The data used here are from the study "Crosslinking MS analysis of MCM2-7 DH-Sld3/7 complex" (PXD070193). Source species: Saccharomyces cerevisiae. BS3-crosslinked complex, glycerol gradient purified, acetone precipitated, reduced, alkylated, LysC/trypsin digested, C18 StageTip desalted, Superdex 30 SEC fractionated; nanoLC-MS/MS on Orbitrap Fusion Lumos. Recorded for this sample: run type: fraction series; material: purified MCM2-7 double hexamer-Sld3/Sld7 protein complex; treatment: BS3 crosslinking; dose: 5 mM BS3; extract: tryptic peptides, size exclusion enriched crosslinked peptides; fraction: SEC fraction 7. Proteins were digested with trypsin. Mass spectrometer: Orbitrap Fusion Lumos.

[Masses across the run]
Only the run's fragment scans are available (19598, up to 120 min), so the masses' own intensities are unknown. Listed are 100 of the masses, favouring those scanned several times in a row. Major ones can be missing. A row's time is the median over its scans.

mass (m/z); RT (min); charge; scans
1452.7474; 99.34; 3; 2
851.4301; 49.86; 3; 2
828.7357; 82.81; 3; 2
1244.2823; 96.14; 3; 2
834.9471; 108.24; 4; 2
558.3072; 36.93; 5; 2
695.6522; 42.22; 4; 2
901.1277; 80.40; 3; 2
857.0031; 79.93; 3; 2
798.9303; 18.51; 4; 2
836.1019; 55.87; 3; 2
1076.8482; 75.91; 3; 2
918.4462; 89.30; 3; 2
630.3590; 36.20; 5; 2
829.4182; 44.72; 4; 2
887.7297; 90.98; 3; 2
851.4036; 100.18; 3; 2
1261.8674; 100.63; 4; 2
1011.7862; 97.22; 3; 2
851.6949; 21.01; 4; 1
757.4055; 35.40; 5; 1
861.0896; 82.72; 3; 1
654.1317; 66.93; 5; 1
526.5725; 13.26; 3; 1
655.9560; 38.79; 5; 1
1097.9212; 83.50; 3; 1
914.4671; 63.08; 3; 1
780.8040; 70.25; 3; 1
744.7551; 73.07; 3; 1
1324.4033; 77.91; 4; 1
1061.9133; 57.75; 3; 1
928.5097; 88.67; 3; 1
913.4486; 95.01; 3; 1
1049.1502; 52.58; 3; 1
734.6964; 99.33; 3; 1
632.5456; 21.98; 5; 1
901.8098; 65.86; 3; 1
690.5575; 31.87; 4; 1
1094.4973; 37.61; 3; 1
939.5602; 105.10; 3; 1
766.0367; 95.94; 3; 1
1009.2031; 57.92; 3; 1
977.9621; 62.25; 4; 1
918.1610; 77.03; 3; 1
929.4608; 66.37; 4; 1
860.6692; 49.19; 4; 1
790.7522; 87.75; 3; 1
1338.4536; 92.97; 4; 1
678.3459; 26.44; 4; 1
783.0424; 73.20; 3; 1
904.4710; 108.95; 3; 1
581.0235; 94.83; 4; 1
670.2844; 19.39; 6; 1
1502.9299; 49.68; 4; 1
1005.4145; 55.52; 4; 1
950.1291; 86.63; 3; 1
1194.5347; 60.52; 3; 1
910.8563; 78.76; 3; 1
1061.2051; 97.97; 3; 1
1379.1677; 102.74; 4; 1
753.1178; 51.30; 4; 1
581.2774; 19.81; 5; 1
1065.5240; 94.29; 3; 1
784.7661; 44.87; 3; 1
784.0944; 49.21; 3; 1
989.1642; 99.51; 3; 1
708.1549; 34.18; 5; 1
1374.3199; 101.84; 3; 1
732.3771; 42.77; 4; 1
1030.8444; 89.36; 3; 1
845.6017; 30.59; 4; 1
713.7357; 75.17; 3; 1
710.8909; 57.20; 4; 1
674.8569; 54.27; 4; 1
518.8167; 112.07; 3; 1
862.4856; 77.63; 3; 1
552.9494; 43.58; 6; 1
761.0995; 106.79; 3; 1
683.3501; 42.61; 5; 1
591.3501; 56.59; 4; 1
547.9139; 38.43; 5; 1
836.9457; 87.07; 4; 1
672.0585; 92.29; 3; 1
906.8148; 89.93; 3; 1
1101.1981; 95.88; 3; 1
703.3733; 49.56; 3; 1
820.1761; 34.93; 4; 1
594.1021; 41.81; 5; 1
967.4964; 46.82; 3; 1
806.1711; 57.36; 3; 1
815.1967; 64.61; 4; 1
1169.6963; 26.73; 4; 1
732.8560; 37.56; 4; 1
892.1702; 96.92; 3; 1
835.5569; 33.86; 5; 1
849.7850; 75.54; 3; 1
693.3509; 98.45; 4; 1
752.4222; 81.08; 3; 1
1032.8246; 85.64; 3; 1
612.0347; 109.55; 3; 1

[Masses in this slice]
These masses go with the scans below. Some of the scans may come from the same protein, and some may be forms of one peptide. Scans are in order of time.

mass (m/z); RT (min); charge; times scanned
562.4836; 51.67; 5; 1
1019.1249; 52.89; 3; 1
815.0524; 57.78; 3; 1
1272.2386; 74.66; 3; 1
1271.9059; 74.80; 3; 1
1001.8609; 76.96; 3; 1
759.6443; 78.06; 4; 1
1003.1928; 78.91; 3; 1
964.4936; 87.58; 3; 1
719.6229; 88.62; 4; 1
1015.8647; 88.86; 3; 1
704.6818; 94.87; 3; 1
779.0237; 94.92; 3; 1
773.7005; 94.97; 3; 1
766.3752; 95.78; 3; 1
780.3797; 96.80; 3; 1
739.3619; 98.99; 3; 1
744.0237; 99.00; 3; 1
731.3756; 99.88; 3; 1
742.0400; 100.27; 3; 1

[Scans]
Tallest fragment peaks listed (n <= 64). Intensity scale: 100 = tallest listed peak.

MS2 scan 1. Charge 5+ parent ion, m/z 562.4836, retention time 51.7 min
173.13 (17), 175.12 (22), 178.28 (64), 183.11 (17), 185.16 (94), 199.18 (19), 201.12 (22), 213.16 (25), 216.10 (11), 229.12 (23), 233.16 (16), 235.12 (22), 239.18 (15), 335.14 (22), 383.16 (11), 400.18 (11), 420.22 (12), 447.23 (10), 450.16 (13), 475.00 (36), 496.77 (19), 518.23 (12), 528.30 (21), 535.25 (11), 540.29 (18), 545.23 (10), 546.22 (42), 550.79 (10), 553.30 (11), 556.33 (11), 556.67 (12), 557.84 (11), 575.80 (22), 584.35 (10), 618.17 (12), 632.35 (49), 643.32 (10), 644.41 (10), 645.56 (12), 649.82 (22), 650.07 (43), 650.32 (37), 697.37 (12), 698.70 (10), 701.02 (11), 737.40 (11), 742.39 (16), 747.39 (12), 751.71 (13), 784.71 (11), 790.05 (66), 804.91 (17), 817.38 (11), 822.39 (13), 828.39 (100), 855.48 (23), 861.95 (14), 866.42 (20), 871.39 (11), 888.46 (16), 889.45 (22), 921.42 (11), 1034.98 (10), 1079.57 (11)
Peaks accounted for: 528.30 [y4], 643.32 [y5], 742.39 [y6], 855.48 [y7], 496.77 [y8++], 1079.57 [y9], 540.29 [y9++], 575.80 [y10++], 632.35 [y11++], 747.39 [y13++], 804.91 [y14++], 751.71 [y19+++], 790.05 [y20+++], 828.39 [y21+++], 213.16 [b2], 535.25 [b9-H2O++], 185.16 [a2]
Plausible peptides:
1. VILDDC[Carbamidomethyl]NEKIDTELASHIVDLHMK | 99%

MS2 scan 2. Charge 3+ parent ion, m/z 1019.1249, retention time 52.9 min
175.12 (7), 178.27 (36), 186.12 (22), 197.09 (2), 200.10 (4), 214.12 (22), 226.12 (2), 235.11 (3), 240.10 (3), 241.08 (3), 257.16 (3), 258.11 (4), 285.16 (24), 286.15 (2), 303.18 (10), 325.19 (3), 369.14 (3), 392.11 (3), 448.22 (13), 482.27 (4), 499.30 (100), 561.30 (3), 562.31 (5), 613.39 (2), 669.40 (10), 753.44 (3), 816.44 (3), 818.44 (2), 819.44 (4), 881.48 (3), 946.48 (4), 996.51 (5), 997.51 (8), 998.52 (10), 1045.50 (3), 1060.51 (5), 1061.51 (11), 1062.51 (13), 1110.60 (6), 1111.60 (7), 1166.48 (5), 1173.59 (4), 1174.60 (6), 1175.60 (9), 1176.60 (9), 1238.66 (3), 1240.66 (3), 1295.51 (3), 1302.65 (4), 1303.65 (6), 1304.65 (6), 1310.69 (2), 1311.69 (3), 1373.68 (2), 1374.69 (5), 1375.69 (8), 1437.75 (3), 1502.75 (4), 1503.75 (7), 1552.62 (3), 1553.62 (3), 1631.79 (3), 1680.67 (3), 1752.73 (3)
Peaks accounted for: -
Plausible peptides: not identified

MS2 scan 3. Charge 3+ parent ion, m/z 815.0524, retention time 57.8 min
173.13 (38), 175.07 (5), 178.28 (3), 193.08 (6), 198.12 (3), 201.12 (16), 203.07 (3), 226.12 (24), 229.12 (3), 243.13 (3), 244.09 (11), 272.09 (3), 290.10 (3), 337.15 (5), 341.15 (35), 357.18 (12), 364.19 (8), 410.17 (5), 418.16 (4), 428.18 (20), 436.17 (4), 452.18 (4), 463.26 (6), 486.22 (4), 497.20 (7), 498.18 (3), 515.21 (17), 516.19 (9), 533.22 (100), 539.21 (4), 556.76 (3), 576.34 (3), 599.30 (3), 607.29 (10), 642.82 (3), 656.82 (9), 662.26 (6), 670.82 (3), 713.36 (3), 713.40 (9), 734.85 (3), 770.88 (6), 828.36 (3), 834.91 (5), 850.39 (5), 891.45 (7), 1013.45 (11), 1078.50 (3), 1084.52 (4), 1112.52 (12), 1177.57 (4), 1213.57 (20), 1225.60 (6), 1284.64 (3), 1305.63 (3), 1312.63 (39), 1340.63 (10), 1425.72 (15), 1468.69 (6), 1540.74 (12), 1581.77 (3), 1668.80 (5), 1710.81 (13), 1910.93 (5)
Peaks accounted for: 193.08 [y2], 436.17 [y4], 533.22 [y5], 662.26 [y6], 201.12 [b2], 364.19 [b3], 463.26 [b4], 576.34 [b5], 713.40 [b6], 1084.52 [b9], 1213.57 [b10], 607.29 [b10++], 1312.63 [b11], 656.82 [b11++], 1425.72 [b12], 713.36 [b12++], 1540.74 [b13], 770.88 [b13++], 1668.80 [b14], 834.91 [b14++], 891.45 [b15++], 1910.93 [b16], 175.07 [y2-H2O], 290.10 [y3-H2O], 418.16 [y4-H2O], 515.21 [y5-H2O], 516.19 [y5-NH3], 173.13 [a2], 1284.64 [a11], 198.12 [int PQ-CO], 203.07 [int DS], 226.12 [int PQ], 229.12 [int EV], 243.13 [int LE], 244.09 [int DQ], 341.15 [int PQD], 357.18 [int LDQ], 428.18 [int PQDS], 486.22 [int DQLE]
Plausible peptides:
1. TVYVIHPNC[Carbamidomethyl]EVLDQLEPQDSS | 99%

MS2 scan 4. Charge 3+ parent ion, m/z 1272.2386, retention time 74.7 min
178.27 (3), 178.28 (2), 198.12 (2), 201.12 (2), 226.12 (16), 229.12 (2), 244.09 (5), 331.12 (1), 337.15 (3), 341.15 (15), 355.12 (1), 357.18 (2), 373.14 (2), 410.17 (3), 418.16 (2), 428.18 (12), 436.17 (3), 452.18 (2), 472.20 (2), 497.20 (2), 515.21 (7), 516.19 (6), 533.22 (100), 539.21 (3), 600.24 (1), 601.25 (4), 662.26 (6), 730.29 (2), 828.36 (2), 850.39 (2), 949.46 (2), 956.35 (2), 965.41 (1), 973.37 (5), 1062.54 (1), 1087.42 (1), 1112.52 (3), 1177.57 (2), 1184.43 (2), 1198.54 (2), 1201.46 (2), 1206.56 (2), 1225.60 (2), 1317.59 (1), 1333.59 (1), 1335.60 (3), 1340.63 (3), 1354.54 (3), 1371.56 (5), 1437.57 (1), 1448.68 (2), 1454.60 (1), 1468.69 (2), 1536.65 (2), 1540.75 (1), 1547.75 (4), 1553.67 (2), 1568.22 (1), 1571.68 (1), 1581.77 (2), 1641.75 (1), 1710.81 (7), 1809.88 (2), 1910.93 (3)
Peaks accounted for: 436.17 [y4], 533.22 [y5], 662.26 [y6], 229.12 [b2], 472.20 [b4], 601.25 [b5], 730.29 [b6], 973.37 [b8], 1087.42 [b9], 1201.46 [b10], 1371.56 [b11], 1571.68 [b13], 418.16 [y4-H2O], 515.21 [y5-H2O], 516.19 [y5-NH3], 956.35 [b8-NH3], 1184.43 [b10-NH3], 1354.54 [b11-NH3], 1454.60 [b12-H2O], 1553.67 [b13-H2O], 1333.59 [b22-NH3++], 1568.22 [b26-NH3++], 201.12 [a2], 198.12 [int PQ-CO], 226.12 [int PQ], 244.09 [int EN], 331.12 [int QDS], 341.15 [int PQD], 355.12 [int ENE-H2O], 357.18 [int LEN], 373.14 [int ENE], 428.18 [int PQDS], 600.24 [int PNC[Carbamidomethyl]EV]
Plausible peptides:
1. DLENEENENNK[Acetyl]TVYVIHPNC[Carbamidomethyl]EVLDQLEPQDSS as its M+1 isotope | 75%
2. DLENEENENNK[Acetyl]TVYVIHPN[Deamidated]C[Carbamidomethyl]EVLDQLEPQDSS | 10%
3. anything else | 15%
The 1 Da shift has two readings: isotope or deamidation.

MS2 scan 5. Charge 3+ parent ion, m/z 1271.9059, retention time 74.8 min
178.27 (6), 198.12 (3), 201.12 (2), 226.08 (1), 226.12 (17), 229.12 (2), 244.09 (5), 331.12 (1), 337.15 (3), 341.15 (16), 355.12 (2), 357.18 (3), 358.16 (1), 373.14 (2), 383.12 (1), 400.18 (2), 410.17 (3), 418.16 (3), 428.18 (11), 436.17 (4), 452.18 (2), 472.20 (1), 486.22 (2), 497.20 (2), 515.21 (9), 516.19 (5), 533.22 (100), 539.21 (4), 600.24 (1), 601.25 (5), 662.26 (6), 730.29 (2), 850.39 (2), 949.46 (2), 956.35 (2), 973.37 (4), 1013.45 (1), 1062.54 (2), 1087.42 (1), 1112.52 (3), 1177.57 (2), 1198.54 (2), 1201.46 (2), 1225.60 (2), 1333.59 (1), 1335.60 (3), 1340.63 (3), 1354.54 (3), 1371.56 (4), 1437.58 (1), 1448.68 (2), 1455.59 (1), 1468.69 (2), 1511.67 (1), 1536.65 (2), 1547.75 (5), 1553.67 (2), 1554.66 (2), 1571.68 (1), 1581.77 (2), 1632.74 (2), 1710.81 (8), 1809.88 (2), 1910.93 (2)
Peaks accounted for: 436.17 [y4], 533.22 [y5], 662.26 [y6], 229.12 [b2], 358.16 [b3], 472.20 [b4], 601.25 [b5], 730.29 [b6], 973.37 [b8], 1087.42 [b9], 1201.46 [b10], 1371.56 [b11], 1571.68 [b13], 418.16 [y4-H2O], 515.21 [y5-H2O], 516.19 [y5-NH3], 956.35 [b8-NH3], 1354.54 [b11-NH3], 1455.59 [b12-NH3], 1553.67 [b13-H2O], 1554.66 [b13-NH3], 1333.59 [b22-NH3++], 1511.67 [b25-NH3++], 1632.74 [b27-NH3++], 201.12 [a2], 198.12 [int PQ-CO], 226.08 [int EN-H2O], 226.12 [int PQ], 244.09 [int EN], 331.12 [int QDS], 341.15 [int PQD], 355.12 [int ENE-H2O], 357.18 [int LEN], 373.14 [int ENE], 428.18 [int PQDS], 486.22 [int LENE], 600.24 [int PNC[Carbamidomethyl]EV]
Plausible peptides:
1. DLENEENENNK[Acetyl]TVYVIHPNC[Carbamidomethyl]EVLDQLEPQDSS | 40%
2. anything else | 60%

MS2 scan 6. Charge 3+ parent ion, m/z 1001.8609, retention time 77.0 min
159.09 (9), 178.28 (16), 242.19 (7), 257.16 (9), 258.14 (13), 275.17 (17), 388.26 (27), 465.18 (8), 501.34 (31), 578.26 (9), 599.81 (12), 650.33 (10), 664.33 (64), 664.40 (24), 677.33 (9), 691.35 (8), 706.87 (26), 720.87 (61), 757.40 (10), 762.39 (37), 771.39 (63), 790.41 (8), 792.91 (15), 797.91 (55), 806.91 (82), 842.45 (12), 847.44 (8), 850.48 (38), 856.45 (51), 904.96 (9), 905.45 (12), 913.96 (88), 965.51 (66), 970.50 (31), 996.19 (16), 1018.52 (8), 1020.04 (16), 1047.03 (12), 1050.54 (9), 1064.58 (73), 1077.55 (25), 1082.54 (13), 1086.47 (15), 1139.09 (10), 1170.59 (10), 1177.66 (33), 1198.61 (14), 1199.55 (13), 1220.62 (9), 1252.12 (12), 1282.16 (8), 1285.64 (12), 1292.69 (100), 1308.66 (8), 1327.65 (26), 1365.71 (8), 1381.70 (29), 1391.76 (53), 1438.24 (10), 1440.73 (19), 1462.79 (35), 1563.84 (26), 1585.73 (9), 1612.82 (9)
Peaks accounted for: 275.17 [y2], 388.26 [y3], 501.34 [y4], 664.40 [y5], 850.48 [y6], 965.51 [y7], 1064.58 [y8], 1177.66 [y9], 1292.69 [y10], 1391.76 [y11], 1462.79 [y12], 1563.84 [y13], 1381.70 [y24++], 1438.24 [y25++], 242.19 [b2], 1198.61 [b11], 599.81 [b11++], 1327.65 [b12], 664.33 [b12++], 1440.73 [b13], 720.87 [b13++], 771.39 [b14++], 1612.82 [b15], 806.91 [b15++], 856.45 [b16++], 913.96 [b17++], 970.50 [b18++], 1020.04 [b19++], 1077.55 [b20++], 1170.59 [b21++], 1252.12 [b22++], 1308.66 [b23++], 257.16 [y2-H2O], 258.14 [y2-NH3], 762.39 [b14-H2O++], 797.91 [b15-H2O++], 847.44 [b16-H2O++], 904.96 [b17-H2O++], 905.45 [b17-NH3++], 996.19 [precursor-NH3+++], 465.18 [int DWY], 578.26 [int DWYL], 159.09 [imm W]
Plausible peptides:
1. KIAEVDREGAEELTAVDIVDWYLLQK | 99%

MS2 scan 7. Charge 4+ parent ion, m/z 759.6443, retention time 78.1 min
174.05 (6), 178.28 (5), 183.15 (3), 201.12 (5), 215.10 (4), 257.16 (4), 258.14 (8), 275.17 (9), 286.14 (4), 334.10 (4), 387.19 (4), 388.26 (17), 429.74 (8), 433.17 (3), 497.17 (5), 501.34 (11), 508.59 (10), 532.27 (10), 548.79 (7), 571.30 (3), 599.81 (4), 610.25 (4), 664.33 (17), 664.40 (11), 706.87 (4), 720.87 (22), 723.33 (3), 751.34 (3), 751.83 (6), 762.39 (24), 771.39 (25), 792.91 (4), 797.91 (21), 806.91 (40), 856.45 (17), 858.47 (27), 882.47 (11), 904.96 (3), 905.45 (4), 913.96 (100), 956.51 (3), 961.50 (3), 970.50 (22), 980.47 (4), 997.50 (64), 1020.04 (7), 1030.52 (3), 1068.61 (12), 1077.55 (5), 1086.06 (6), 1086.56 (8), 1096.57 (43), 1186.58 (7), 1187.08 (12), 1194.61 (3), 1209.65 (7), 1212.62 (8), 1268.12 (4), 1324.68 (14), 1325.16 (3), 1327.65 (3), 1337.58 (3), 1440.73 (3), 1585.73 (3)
Relative to scan 6, the neutral mass is about 31.99 Da heavier. Shared peaks include that scan's b17++, b18++, b19++, b20++, y2, y3, y4 and y5. Shifted by that mass, divided by the ion's charge: that scan's b21++ to 1186.58, b22++ to 1268.12, y6 to 882.47, y7 to 997.50, y8 to 1096.57.
Peaks accounted for: 275.17 [y2], 388.26 [y3], 501.34 [y4], 664.40 [y5], 882.47 [y6], 997.50 [y7], 1096.57 [y8], 548.79 [y8++], 1209.65 [y9], 1324.68 [y10], 599.81 [b11++], 1327.65 [b12], 664.33 [b12++], 1440.73 [b13], 720.87 [b13++], 771.39 [b14++], 806.91 [b15++], 856.45 [b16++], 571.30 [b16+++], 913.96 [b17++], 970.50 [b18++], 1020.04 [b19++], 1077.55 [b20++], 1186.58 [b21++], 1268.12 [b22++], 257.16 [y2-H2O], 258.14 [y2-NH3], 980.47 [y7-NH3], 762.39 [b14-H2O++], 797.91 [b15-H2O++], 904.96 [b17-H2O++], 905.45 [b17-NH3++], 961.50 [b18-H2O++], 215.10 [int VD], 286.14 [int AVD], 334.10 [int DW[Dioxidation]], 387.19 [int TAVD], 433.17 [int VDW[Dioxidation]], 497.17 [int DW[Dioxidation]Y], 610.25 [int DW[Dioxidation]YL], 1187.08 [b21++ iso1]
Plausible peptides:
1. KIAEVDREGAEELTAVDIVDW[Dioxidation]YLLQK | 90%

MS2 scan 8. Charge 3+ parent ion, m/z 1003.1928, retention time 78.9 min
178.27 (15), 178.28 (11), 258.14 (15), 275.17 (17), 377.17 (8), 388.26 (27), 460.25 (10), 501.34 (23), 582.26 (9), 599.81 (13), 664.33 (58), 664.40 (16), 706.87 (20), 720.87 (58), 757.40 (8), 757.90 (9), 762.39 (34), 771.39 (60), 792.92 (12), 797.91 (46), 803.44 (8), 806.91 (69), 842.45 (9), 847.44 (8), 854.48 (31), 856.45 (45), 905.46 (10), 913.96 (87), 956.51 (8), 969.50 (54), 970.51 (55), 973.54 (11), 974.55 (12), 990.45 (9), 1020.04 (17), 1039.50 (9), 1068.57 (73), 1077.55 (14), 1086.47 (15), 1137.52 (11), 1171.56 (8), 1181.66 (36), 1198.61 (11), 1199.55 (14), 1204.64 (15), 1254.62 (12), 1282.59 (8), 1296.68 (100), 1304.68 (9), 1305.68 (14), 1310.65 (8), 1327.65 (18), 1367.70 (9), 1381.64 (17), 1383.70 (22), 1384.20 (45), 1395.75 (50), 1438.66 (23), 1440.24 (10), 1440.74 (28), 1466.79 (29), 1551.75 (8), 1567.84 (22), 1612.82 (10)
Compared with scan 6, this peptide measures about 4.00 Da heavier. The peaks in common include scan 6's b17++, b18++, b19++, b20++, y2, y3, y4 and y5. Moved by the same mass, divided by the ion's charge: that scan's b23++ to 1310.65, y6 to 854.48, y7 to 969.50, y8 to 1068.57, y9 to 1181.66.
Peaks accounted for: 275.17 [y2], 388.26 [y3], 501.34 [y4], 664.40 [y5], 854.48 [y6], 969.50 [y7], 1068.57 [y8], 1181.66 [y9], 1296.68 [y10], 1395.75 [y11], 1466.79 [y12], 1567.84 [y13], 1383.70 [y24++], 1440.24 [y25++], 1198.61 [b11], 599.81 [b11++], 1327.65 [b12], 664.33 [b12++], 1440.74 [b13], 720.87 [b13++], 771.39 [b14++], 1612.82 [b15], 806.91 [b15++], 856.45 [b16++], 913.96 [b17++], 970.51 [b18++], 1020.04 [b19++], 1077.55 [b20++], 1310.65 [b23++], 258.14 [y2-NH3], 762.39 [b14-H2O++], 797.91 [b15-H2O++], 847.44 [b16-H2O++], 905.46 [b17-NH3++], 582.26 [int DW[Trp->Kynurenin]YL], 1384.20 [y24++ iso1]
Plausible peptides:
1. KIAEVDREGAEELTAVDIVDW[Trp->Kynurenin]YLLQK | 90%

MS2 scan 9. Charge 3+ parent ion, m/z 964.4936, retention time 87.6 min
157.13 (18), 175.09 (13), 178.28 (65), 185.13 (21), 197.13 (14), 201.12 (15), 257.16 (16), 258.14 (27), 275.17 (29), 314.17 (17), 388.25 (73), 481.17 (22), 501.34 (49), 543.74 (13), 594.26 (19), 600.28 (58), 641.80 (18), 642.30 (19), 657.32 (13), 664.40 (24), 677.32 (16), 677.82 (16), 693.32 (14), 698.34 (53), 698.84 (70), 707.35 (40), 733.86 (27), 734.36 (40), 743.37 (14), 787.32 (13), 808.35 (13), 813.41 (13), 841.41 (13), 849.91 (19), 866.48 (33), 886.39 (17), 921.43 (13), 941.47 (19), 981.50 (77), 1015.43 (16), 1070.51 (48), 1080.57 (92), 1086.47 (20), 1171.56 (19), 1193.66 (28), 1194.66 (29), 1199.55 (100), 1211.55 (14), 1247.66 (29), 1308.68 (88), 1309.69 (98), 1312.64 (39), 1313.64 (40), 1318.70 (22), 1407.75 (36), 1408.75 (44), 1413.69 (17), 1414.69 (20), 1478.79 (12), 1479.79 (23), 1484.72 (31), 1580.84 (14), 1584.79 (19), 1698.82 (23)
Compared with scan 6, this peptide measures about 112.10 Da lighter. Recurring here: that scan's y2, y3, y4 and y5.
Peaks accounted for: 275.17 [y2], 388.25 [y3], 501.34 [y4], 664.40 [y5], 866.48 [y6], 981.50 [y7], 1080.57 [y8], 1193.66 [y9], 1308.68 [y10], 1407.75 [y11], 1478.79 [y12], 185.13 [b2], 314.17 [b3], 813.41 [b7], 941.47 [b9], 1070.51 [b10], 1199.55 [b11], 600.28 [b11++], 1312.64 [b12], 1413.69 [b13], 707.35 [b13++], 1484.72 [b14], 1698.82 [b16], 849.91 [b16++], 257.16 [y2-H2O], 258.14 [y2-NH3], 698.34 [b13-H2O++], 733.86 [b14-H2O++], 157.13 [a2], 1171.56 [a11], 481.17 [int DW[Oxidation]Y], 594.26 [int DW[Oxidation]YL], 698.84 [b13-H2O++ iso1], 734.36 [b14-H2O++ iso1], 1194.66 [y9 iso1], 1309.69 [y10 iso1], 1313.64 [b12 iso1], 1408.75 [y11 iso1], 1414.69 [b13 iso1]
Plausible peptides:
1. IAEVDREGAEELTAVDIVDW[Oxidation]YLLQK | 90%

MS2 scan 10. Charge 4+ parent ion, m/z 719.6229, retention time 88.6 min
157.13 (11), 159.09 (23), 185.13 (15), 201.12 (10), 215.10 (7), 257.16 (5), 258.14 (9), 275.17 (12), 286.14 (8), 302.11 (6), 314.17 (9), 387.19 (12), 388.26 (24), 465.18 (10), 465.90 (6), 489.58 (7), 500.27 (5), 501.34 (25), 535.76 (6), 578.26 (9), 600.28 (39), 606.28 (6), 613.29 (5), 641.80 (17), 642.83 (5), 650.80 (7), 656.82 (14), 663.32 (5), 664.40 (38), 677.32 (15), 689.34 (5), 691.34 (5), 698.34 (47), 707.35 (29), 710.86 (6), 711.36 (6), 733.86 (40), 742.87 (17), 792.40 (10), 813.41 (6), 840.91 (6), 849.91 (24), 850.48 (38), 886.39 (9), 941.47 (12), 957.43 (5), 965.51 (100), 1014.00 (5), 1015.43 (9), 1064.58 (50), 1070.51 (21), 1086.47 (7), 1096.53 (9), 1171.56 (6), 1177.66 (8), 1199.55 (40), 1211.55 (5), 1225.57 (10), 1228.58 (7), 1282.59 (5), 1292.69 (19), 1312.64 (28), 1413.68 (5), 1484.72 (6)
Against scan 9, the neutral mass is about 16.00 Da lighter. Recurring here: that scan's b13, b13++, b14, b16++, y2, y3, y4 and y5. Moved by the same mass: that scan's y6 to 850.48, y7 to 965.51, y8 to 1064.58, y9 to 1177.66, y10 to 1292.69.
Peaks accounted for: 275.17 [y2], 388.26 [y3], 501.34 [y4], 664.40 [y5], 850.48 [y6], 965.51 [y7], 1064.58 [y8], 1177.66 [y9], 1292.69 [y10], 185.13 [b2], 314.17 [b3], 813.41 [b7], 941.47 [b9], 1070.51 [b10], 535.76 [b10++], 1199.55 [b11], 600.28 [b11++], 1312.64 [b12], 656.82 [b12++], 1413.68 [b13], 707.35 [b13++], 1484.72 [b14], 742.87 [b14++], 792.40 [b15++], 849.91 [b16++], 257.16 [y2-H2O], 258.14 [y2-NH3], 698.34 [b13-H2O++], 733.86 [b14-H2O++], 840.91 [b16-H2O++], 157.13 [a2], 1171.56 [a11], 215.10 [int VD], 286.14 [int AVD], 302.11 [int DW], 387.19 [int TAVD], 465.18 [int DWY], 578.26 [int DWYL], 159.09 [imm W]
Plausible peptides:
1. IAEVDREGAEELTAVDIVDWYLLQK | 99%

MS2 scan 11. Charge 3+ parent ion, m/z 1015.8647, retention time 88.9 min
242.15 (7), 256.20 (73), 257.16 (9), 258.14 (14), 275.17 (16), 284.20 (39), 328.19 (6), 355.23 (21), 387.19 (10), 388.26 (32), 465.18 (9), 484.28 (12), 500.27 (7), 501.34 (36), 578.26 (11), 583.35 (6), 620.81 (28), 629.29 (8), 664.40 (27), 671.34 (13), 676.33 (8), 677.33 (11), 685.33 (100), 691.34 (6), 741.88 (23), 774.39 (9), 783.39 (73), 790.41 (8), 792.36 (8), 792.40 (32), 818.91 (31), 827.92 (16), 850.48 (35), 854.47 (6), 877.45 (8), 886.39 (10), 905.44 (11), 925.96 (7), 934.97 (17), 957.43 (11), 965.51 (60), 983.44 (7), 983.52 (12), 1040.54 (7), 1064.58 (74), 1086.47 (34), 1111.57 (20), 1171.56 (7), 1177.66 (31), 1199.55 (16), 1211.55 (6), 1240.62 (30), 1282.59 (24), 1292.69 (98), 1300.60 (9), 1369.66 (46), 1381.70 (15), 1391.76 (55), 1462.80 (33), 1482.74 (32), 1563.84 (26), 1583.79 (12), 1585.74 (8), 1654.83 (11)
Relative to scan 6, the neutral mass is about 42.01 Da heavier. Recurring here: that scan's y7, y8, y9, y10, y11, y12, y13 and y24++. Shifted by that mass, divided by the ion's charge: that scan's b2 to 284.20, b11 to 1240.62, b11++ to 620.81, b12 to 1369.66, b12++ to 685.33.
Peaks accounted for: 275.17 [y2], 388.26 [y3], 501.34 [y4], 664.40 [y5], 850.48 [y6], 965.51 [y7], 1064.58 [y8], 1177.66 [y9], 1292.69 [y10], 1391.76 [y11], 1462.80 [y12], 1563.84 [y13], 1381.70 [y24++], 284.20 [b2], 355.23 [b3], 484.28 [b4], 583.35 [b5], 854.47 [b7], 983.52 [b8], 1040.54 [b9], 1111.57 [b10], 1240.62 [b11], 620.81 [b11++], 1369.66 [b12], 685.33 [b12++], 1482.74 [b13], 741.88 [b13++], 1583.79 [b14], 792.40 [b14++], 1654.83 [b15], 827.92 [b15++], 877.45 [b16++], 934.97 [b17++], 257.16 [y2-H2O], 258.14 [y2-NH3], 676.33 [b12-H2O++], 783.39 [b14-H2O++], 818.91 [b15-H2O++], 925.96 [b17-H2O++], 256.20 [a2], 242.15 [int LQ], 328.19 [int VDI], 387.19 [int TAVD], 465.18 [int DWY], 578.26 [int DWYL]
Plausible peptides:
1. K[Acetyl]IAEVDREGAEELTAVDIVDWYLLQK | 85%
2. [Acetyl]-KIAEVDREGAEELTAVDIVDWYLLQK | 5%
The site of the modification is ambiguous.

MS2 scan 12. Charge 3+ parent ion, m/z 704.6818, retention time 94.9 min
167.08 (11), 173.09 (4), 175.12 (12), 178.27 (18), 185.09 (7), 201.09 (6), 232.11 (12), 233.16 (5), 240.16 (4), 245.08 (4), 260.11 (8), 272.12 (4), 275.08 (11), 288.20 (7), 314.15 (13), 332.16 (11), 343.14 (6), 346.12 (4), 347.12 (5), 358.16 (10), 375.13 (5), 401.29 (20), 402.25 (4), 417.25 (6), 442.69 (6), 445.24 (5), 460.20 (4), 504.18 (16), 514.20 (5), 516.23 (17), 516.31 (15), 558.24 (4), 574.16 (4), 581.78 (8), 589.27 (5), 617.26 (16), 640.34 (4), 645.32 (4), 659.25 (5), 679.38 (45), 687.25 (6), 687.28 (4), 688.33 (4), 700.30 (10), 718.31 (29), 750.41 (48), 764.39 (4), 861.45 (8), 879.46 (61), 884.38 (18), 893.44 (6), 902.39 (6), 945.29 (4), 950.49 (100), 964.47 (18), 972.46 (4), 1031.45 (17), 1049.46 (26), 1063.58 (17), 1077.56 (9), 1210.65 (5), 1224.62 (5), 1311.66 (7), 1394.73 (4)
Peaks accounted for: 175.12 [y1], 288.20 [y2], 401.29 [y3], 516.31 [y4], 679.38 [y5], 750.41 [y6], 879.46 [y7], 950.49 [y8], 1063.58 [y9], 1210.65 [y10], 1394.73 [y12], 260.11 [b2], 375.13 [b3], 504.18 [b4], 617.26 [b5], 718.31 [b6], 902.39 [b8], 1049.46 [b9], 861.45 [y7-H2O], 640.34 [y11-H2O++], 700.30 [b6-H2O], 884.38 [b8-H2O], 1031.45 [b9-H2O], 232.11 [a2], 589.27 [a5], 167.08 [int PS-H2O], 173.09 [int AE-CO], 185.09 [int PS], 201.09 [int AE], 245.08 [int DE], 272.12 [int AEA], 314.15 [int PSF-H2O], 332.16 [int PSF], 358.16 [int DEI], 445.24 [int PSFI], 645.32 [int PSFIAE]
Plausible peptides:
1. C[Carbamidomethyl]VDEITPSFIAEAYDLLR | 99%

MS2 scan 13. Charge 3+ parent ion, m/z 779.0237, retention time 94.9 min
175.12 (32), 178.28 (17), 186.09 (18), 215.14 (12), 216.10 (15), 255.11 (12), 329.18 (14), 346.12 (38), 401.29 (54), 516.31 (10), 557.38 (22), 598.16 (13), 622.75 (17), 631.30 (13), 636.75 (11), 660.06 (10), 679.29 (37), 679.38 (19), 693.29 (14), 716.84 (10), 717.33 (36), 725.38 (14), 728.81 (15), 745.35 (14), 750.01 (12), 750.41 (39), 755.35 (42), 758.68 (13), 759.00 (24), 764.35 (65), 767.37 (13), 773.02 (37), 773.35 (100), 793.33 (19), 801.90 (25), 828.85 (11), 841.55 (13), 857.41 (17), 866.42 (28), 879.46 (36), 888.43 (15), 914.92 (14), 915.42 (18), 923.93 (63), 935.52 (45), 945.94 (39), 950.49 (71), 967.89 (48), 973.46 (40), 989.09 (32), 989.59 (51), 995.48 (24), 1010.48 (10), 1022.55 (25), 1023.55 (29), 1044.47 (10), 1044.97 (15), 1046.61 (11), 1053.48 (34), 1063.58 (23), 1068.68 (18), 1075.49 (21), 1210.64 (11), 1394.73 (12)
Compared with scan 12, the neutral mass is about 223.03 Da heavier. Recurring here: that scan's y4, y5, y6, y7, y8, y9, y10 and y12.
Peaks accounted for: 175.12 [y1], 401.29 [y3], 516.31 [y4], 679.38 [y5], 750.41 [y6], 879.46 [y7], 950.49 [y8], 1063.58 [y9], 1210.64 [y10], 1394.73 [y12], 888.43 [y15++], 945.94 [y16++], 995.48 [y17++], 1075.49 [y18++], 717.33 [y18+++], 755.35 [y19+++], 186.09 [b2], 346.12 [b3], 773.02 [precursor-H2O+++], 773.35 [precursor-NH3+++]
Plausible peptides:
1. ANC[Carbamidomethyl]VDEITPSFIAEAYDLLR, carrying a calcium ion in place of two protons (+37.947 Da) at an undetermined site | 90%

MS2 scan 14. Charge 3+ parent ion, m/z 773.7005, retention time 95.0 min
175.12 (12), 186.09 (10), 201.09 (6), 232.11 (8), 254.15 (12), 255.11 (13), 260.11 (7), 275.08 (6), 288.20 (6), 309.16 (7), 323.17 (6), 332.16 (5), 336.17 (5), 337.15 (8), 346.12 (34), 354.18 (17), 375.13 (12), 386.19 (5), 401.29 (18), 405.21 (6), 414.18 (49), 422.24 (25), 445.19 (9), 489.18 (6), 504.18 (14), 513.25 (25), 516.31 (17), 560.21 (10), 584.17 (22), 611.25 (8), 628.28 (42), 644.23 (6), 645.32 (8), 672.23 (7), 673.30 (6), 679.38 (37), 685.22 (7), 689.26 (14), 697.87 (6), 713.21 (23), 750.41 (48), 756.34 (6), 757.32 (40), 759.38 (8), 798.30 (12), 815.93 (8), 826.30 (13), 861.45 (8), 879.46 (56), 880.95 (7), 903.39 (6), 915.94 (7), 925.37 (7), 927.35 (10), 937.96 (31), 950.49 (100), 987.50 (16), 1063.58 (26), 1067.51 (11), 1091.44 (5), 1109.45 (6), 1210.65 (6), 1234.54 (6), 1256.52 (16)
Peaks accounted for: -
Plausible peptides: no confident match

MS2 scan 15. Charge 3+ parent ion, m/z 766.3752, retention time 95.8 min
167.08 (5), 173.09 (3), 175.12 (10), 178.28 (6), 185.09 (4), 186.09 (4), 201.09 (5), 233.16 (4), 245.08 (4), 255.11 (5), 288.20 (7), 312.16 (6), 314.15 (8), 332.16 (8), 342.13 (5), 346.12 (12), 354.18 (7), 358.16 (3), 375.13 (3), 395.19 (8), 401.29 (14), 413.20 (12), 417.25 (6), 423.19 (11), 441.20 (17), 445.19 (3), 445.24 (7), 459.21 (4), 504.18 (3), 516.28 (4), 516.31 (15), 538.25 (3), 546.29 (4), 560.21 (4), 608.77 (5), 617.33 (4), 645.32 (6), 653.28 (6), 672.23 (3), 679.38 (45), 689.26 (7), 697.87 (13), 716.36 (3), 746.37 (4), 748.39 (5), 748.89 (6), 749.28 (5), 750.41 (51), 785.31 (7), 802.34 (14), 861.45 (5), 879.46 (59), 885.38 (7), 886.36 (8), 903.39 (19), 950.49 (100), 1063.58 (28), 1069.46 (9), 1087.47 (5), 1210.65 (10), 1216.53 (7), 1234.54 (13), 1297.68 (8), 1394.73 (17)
Relative to scan 13, the neutral mass is about 37.95 Da lighter. The peaks in common include that scan's y4, y5, y6, y7, y8, y9, y10 and y12.
Peaks accounted for: 175.12 [y1], 288.20 [y2], 401.29 [y3], 516.31 [y4], 679.38 [y5], 750.41 [y6], 879.46 [y7], 950.49 [y8], 1063.58 [y9], 1210.65 [y10], 1297.68 [y11], 1394.73 [y12], 697.87 [y12++], 748.39 [y13++], 186.09 [b2], 346.12 [b3], 445.19 [b4], 560.21 [b5], 689.26 [b6], 802.34 [b7], 903.39 [b8], 1087.47 [b10], 1234.54 [b11], 861.45 [y7-H2O], 672.23 [b6-NH3], 785.31 [b7-NH3], 885.38 [b8-H2O], 886.36 [b8-NH3], 1069.46 [b10-H2O], 1216.53 [b11-H2O], 167.08 [int PS-H2O], 173.09 [int AE-CO], 185.09 [int PS], 201.09 [int AE], 245.08 [int DE], 314.15 [int PSF-H2O], 332.16 [int PSF], 358.16 [int DEI], 375.13 [int C[Carbamidomethyl]VD], 445.24 [int PSFI], 459.21 [int DEIT], 504.18 [int C[Carbamidomethyl]VDE], 516.28 [int PSFIA], 645.32 [int PSFIAE], 748.89 [y13++ iso1]
Plausible peptides:
1. ANC[Carbamidomethyl]VDEITPSFIAEAYDLLR | 99%

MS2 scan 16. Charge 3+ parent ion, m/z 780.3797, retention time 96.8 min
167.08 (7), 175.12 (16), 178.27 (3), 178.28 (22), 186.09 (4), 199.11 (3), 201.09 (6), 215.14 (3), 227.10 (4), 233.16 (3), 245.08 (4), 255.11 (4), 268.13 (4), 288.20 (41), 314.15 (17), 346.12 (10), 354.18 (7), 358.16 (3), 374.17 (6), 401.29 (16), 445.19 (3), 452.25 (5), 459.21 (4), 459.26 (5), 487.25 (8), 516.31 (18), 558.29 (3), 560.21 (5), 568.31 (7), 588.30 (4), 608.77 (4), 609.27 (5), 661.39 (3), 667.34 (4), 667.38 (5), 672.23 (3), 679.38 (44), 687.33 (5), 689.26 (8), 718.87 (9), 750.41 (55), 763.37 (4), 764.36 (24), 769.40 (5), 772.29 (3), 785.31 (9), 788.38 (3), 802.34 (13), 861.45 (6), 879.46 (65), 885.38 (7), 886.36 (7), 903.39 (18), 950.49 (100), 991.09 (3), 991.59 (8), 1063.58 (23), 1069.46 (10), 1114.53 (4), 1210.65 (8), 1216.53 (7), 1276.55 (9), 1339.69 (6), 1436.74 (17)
Peaks accounted for: -
Plausible peptides: unknown

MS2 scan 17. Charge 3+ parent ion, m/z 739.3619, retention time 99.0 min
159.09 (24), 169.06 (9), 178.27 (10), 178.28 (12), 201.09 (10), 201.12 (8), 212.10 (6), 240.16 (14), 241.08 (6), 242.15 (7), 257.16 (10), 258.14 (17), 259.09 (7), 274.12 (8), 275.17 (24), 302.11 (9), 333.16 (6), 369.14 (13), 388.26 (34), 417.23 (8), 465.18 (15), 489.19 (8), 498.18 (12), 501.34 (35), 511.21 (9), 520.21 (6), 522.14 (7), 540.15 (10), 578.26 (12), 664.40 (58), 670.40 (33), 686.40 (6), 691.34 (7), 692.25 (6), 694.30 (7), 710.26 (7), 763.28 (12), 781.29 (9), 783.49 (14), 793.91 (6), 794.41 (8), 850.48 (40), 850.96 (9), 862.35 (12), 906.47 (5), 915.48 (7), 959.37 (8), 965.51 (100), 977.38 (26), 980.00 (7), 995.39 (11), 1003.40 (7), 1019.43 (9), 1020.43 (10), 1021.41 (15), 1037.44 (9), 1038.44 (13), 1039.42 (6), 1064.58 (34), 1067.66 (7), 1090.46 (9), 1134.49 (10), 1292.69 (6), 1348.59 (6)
Peaks accounted for: -
Plausible peptides: unknown

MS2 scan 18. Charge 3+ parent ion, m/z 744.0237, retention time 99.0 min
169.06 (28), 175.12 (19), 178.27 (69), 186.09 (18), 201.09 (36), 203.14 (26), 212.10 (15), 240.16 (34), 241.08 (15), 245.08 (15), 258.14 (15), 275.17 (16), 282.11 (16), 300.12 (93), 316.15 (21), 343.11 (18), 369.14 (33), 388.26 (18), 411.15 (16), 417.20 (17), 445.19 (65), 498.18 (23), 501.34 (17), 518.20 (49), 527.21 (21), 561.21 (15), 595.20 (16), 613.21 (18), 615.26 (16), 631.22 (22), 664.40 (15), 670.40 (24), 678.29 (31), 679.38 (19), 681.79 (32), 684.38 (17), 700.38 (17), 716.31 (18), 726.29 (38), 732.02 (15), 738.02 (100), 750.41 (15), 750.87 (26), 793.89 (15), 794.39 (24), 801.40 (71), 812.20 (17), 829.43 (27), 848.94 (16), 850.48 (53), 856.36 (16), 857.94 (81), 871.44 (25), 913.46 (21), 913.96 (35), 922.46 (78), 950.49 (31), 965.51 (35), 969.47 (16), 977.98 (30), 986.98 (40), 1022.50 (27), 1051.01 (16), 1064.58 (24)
Against scan 10, the neutral mass is about 645.41 Da lighter. Recurring here: that scan's y2, y3, y4, y5, y6, y7 and y8.
Peaks accounted for: 275.17 [y2], 388.26 [y3], 501.34 [y4], 664.40 [y5], 850.48 [y6], 965.51 [y7], 1064.58 [y8], 750.87 [y12++], 801.40 [y13++], 857.94 [y14++], 922.46 [y15++], 986.98 [y16++], 1022.50 [y17++], 1051.01 [y18++], 258.14 [y2-NH3], 848.94 [y14-H2O++], 913.46 [y15-H2O++], 913.96 [y15-NH3++], 977.98 [y16-H2O++], 169.06 [b2-H2O], 369.14 [b4-H2O], 498.18 [b5-H2O], 738.02 [precursor-H2O+++], 201.09 [int AE]
Plausible peptides:
1. EGAEELTAVDIVDWYLLQK with a calcium ion in place of two protons (+37.947 Da); the site is not settled | 90%

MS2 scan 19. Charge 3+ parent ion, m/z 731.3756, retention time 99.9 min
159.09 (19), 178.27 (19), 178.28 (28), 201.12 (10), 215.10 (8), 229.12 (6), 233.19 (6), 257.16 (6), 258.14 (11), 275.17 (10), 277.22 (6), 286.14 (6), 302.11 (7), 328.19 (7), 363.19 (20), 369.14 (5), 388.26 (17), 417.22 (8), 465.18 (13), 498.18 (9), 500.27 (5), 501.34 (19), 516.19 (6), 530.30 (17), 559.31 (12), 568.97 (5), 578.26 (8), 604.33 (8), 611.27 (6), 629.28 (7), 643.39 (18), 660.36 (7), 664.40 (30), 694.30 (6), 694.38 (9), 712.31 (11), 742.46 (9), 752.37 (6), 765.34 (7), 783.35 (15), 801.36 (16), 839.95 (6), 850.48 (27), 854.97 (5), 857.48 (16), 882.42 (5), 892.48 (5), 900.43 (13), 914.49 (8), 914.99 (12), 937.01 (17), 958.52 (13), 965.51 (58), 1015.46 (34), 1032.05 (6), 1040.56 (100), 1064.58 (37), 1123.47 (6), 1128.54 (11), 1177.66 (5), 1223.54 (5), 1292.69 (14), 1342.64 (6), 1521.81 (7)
Compared with scan 18, the neutral mass is about 37.94 Da lighter. Shared peaks include scan 18's y2, y3, y4, y5, y6, y7 and y8.
Peaks accounted for: 275.17 [y2], 388.26 [y3], 501.34 [y4], 664.40 [y5], 850.48 [y6], 965.51 [y7], 1064.58 [y8], 1177.66 [y9], 1292.69 [y10], 516.19 [b5], 629.28 [b6], 801.36 [b8], 900.43 [b9], 1015.46 [b10], 1128.54 [b11], 1342.64 [b13], 257.16 [y2-H2O], 258.14 [y2-NH3], 369.14 [b4-H2O], 498.18 [b5-H2O], 611.27 [b6-H2O], 712.31 [b7-H2O], 783.35 [b8-H2O], 882.42 [b9-H2O], 201.12 [int DI-CO], 215.10 [int VD], 229.12 [int DI], 286.14 [int AVD], 302.11 [int DW], 328.19 [int VDI], 465.18 [int DWY], 578.26 [int DWYL], 159.09 [imm W]
Plausible peptides:
1. EGAEELTAVDIVDWYLLQK | 99%

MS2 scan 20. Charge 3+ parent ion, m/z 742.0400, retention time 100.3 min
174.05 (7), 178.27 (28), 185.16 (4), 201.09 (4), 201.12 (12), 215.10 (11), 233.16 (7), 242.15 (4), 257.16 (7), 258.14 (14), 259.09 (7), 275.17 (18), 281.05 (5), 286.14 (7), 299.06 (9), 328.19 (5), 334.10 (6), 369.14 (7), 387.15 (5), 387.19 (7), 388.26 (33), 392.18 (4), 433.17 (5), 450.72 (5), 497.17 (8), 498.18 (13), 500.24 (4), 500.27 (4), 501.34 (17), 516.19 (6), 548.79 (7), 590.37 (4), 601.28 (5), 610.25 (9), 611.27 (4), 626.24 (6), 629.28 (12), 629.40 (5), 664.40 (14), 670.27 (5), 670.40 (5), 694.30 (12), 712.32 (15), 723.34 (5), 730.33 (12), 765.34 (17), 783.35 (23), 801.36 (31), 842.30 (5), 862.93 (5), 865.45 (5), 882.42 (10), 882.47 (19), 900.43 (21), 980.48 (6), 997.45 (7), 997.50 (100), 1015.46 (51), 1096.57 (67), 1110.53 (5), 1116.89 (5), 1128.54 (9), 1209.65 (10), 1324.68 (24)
Compared with scan 19, this peptide measures about 31.99 Da heavier. Shared peaks include that scan's b8, b9, b10, b11, y2, y3, y4 and y5. Shifted by that mass: scan 19's y6 to 882.47, y7 to 997.50, y8 to 1096.57, y9 to 1209.65, y10 to 1324.68.
Peaks accounted for: 275.17 [y2], 388.26 [y3], 501.34 [y4], 664.40 [y5], 882.47 [y6], 997.50 [y7], 1096.57 [y8], 548.79 [y8++], 1209.65 [y9], 1324.68 [y10], 387.15 [b4], 516.19 [b5], 629.28 [b6], 730.33 [b7], 801.36 [b8], 900.43 [b9], 1015.46 [b10], 1128.54 [b11], 257.16 [y2-H2O], 258.14 [y2-NH3], 865.45 [y6-NH3], 980.48 [y7-NH3], 369.14 [b4-H2O], 498.18 [b5-H2O], 611.27 [b6-H2O], 712.32 [b7-H2O], 783.35 [b8-H2O], 882.42 [b9-H2O], 997.45 [b10-H2O], 1110.53 [b11-H2O], 601.28 [a6], 201.09 [int AE], 215.10 [int VD], 242.15 [int LQ], 259.09 [int EE], 286.14 [int AVD], 328.19 [int VDI], 334.10 [int DW[Dioxidation]], 387.19 [int TAVD], 433.17 [int VDW[Dioxidation]], 497.17 [int DW[Dioxidation]Y], 610.25 [int DW[Dioxidation]YL]
Plausible peptides:
1. EGAEELTAVDIVDW[Dioxidation]YLLQK | 90%

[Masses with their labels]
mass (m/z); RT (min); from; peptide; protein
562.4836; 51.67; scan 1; VILDDC[Carbamidomethyl]NEKIDTELASHIVDLHMK; MCM6
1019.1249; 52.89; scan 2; unassigned; -
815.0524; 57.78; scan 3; TVYVIHPNC[Carbamidomethyl]EVLDQLEPQDSS; MCM6
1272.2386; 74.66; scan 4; DLENEENENNK[Acetyl]TVYVIHPNC[Carbamidomethyl]EVLDQLEPQDSS as its M+1 isotope (uncertain); MCM6
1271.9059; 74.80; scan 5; DLENEENENNK[Acetyl]TVYVIHPNC[Carbamidomethyl]EVLDQLEPQDSS (only a guess); MCM6, if the peptide is right
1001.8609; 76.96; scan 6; KIAEVDREGAEELTAVDIVDWYLLQK; MCM6
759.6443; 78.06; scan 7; KIAEVDREGAEELTAVDIVDW[Dioxidation]YLLQK; MCM6
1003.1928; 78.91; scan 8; KIAEVDREGAEELTAVDIVDW[Trp->Kynurenin]YLLQK; MCM6
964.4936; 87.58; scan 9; IAEVDREGAEELTAVDIVDW[Oxidation]YLLQK; MCM6
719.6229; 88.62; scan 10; IAEVDREGAEELTAVDIVDWYLLQK; MCM6
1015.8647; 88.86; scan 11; K[Acetyl]IAEVDREGAEELTAVDIVDWYLLQK (site uncertain); MCM6
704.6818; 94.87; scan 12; C[Carbamidomethyl]VDEITPSFIAEAYDLLR; MCM6
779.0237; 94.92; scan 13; ANC[Carbamidomethyl]VDEITPSFIAEAYDLLR + a calcium ion in place of two protons (+37.947 Da) (site open); MCM6
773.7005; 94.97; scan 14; unassigned; -
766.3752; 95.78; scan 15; ANC[Carbamidomethyl]VDEITPSFIAEAYDLLR; MCM6
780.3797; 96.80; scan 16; unassigned; -
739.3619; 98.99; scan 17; unassigned; -
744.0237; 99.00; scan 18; EGAEELTAVDIVDWYLLQK with a calcium ion in place of two protons (+37.947 Da); the site is not settled; MCM6
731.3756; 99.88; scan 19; EGAEELTAVDIVDWYLLQK; MCM6
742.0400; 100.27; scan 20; EGAEELTAVDIVDW[Dioxidation]YLLQK; MCM6

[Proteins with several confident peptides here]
- Scans 1, 3, 4, 6, 7, 8, 9, 10, 11, 12, 13, 15, 18, 19 and 20: 8 peptides of DNA replication licensing factor MCM6 (MCM6, P53091). These scans cover residues 714-737, 813-832, 919-944 and 986-1017 of its 1017 residues. Scan 5 may belong here too.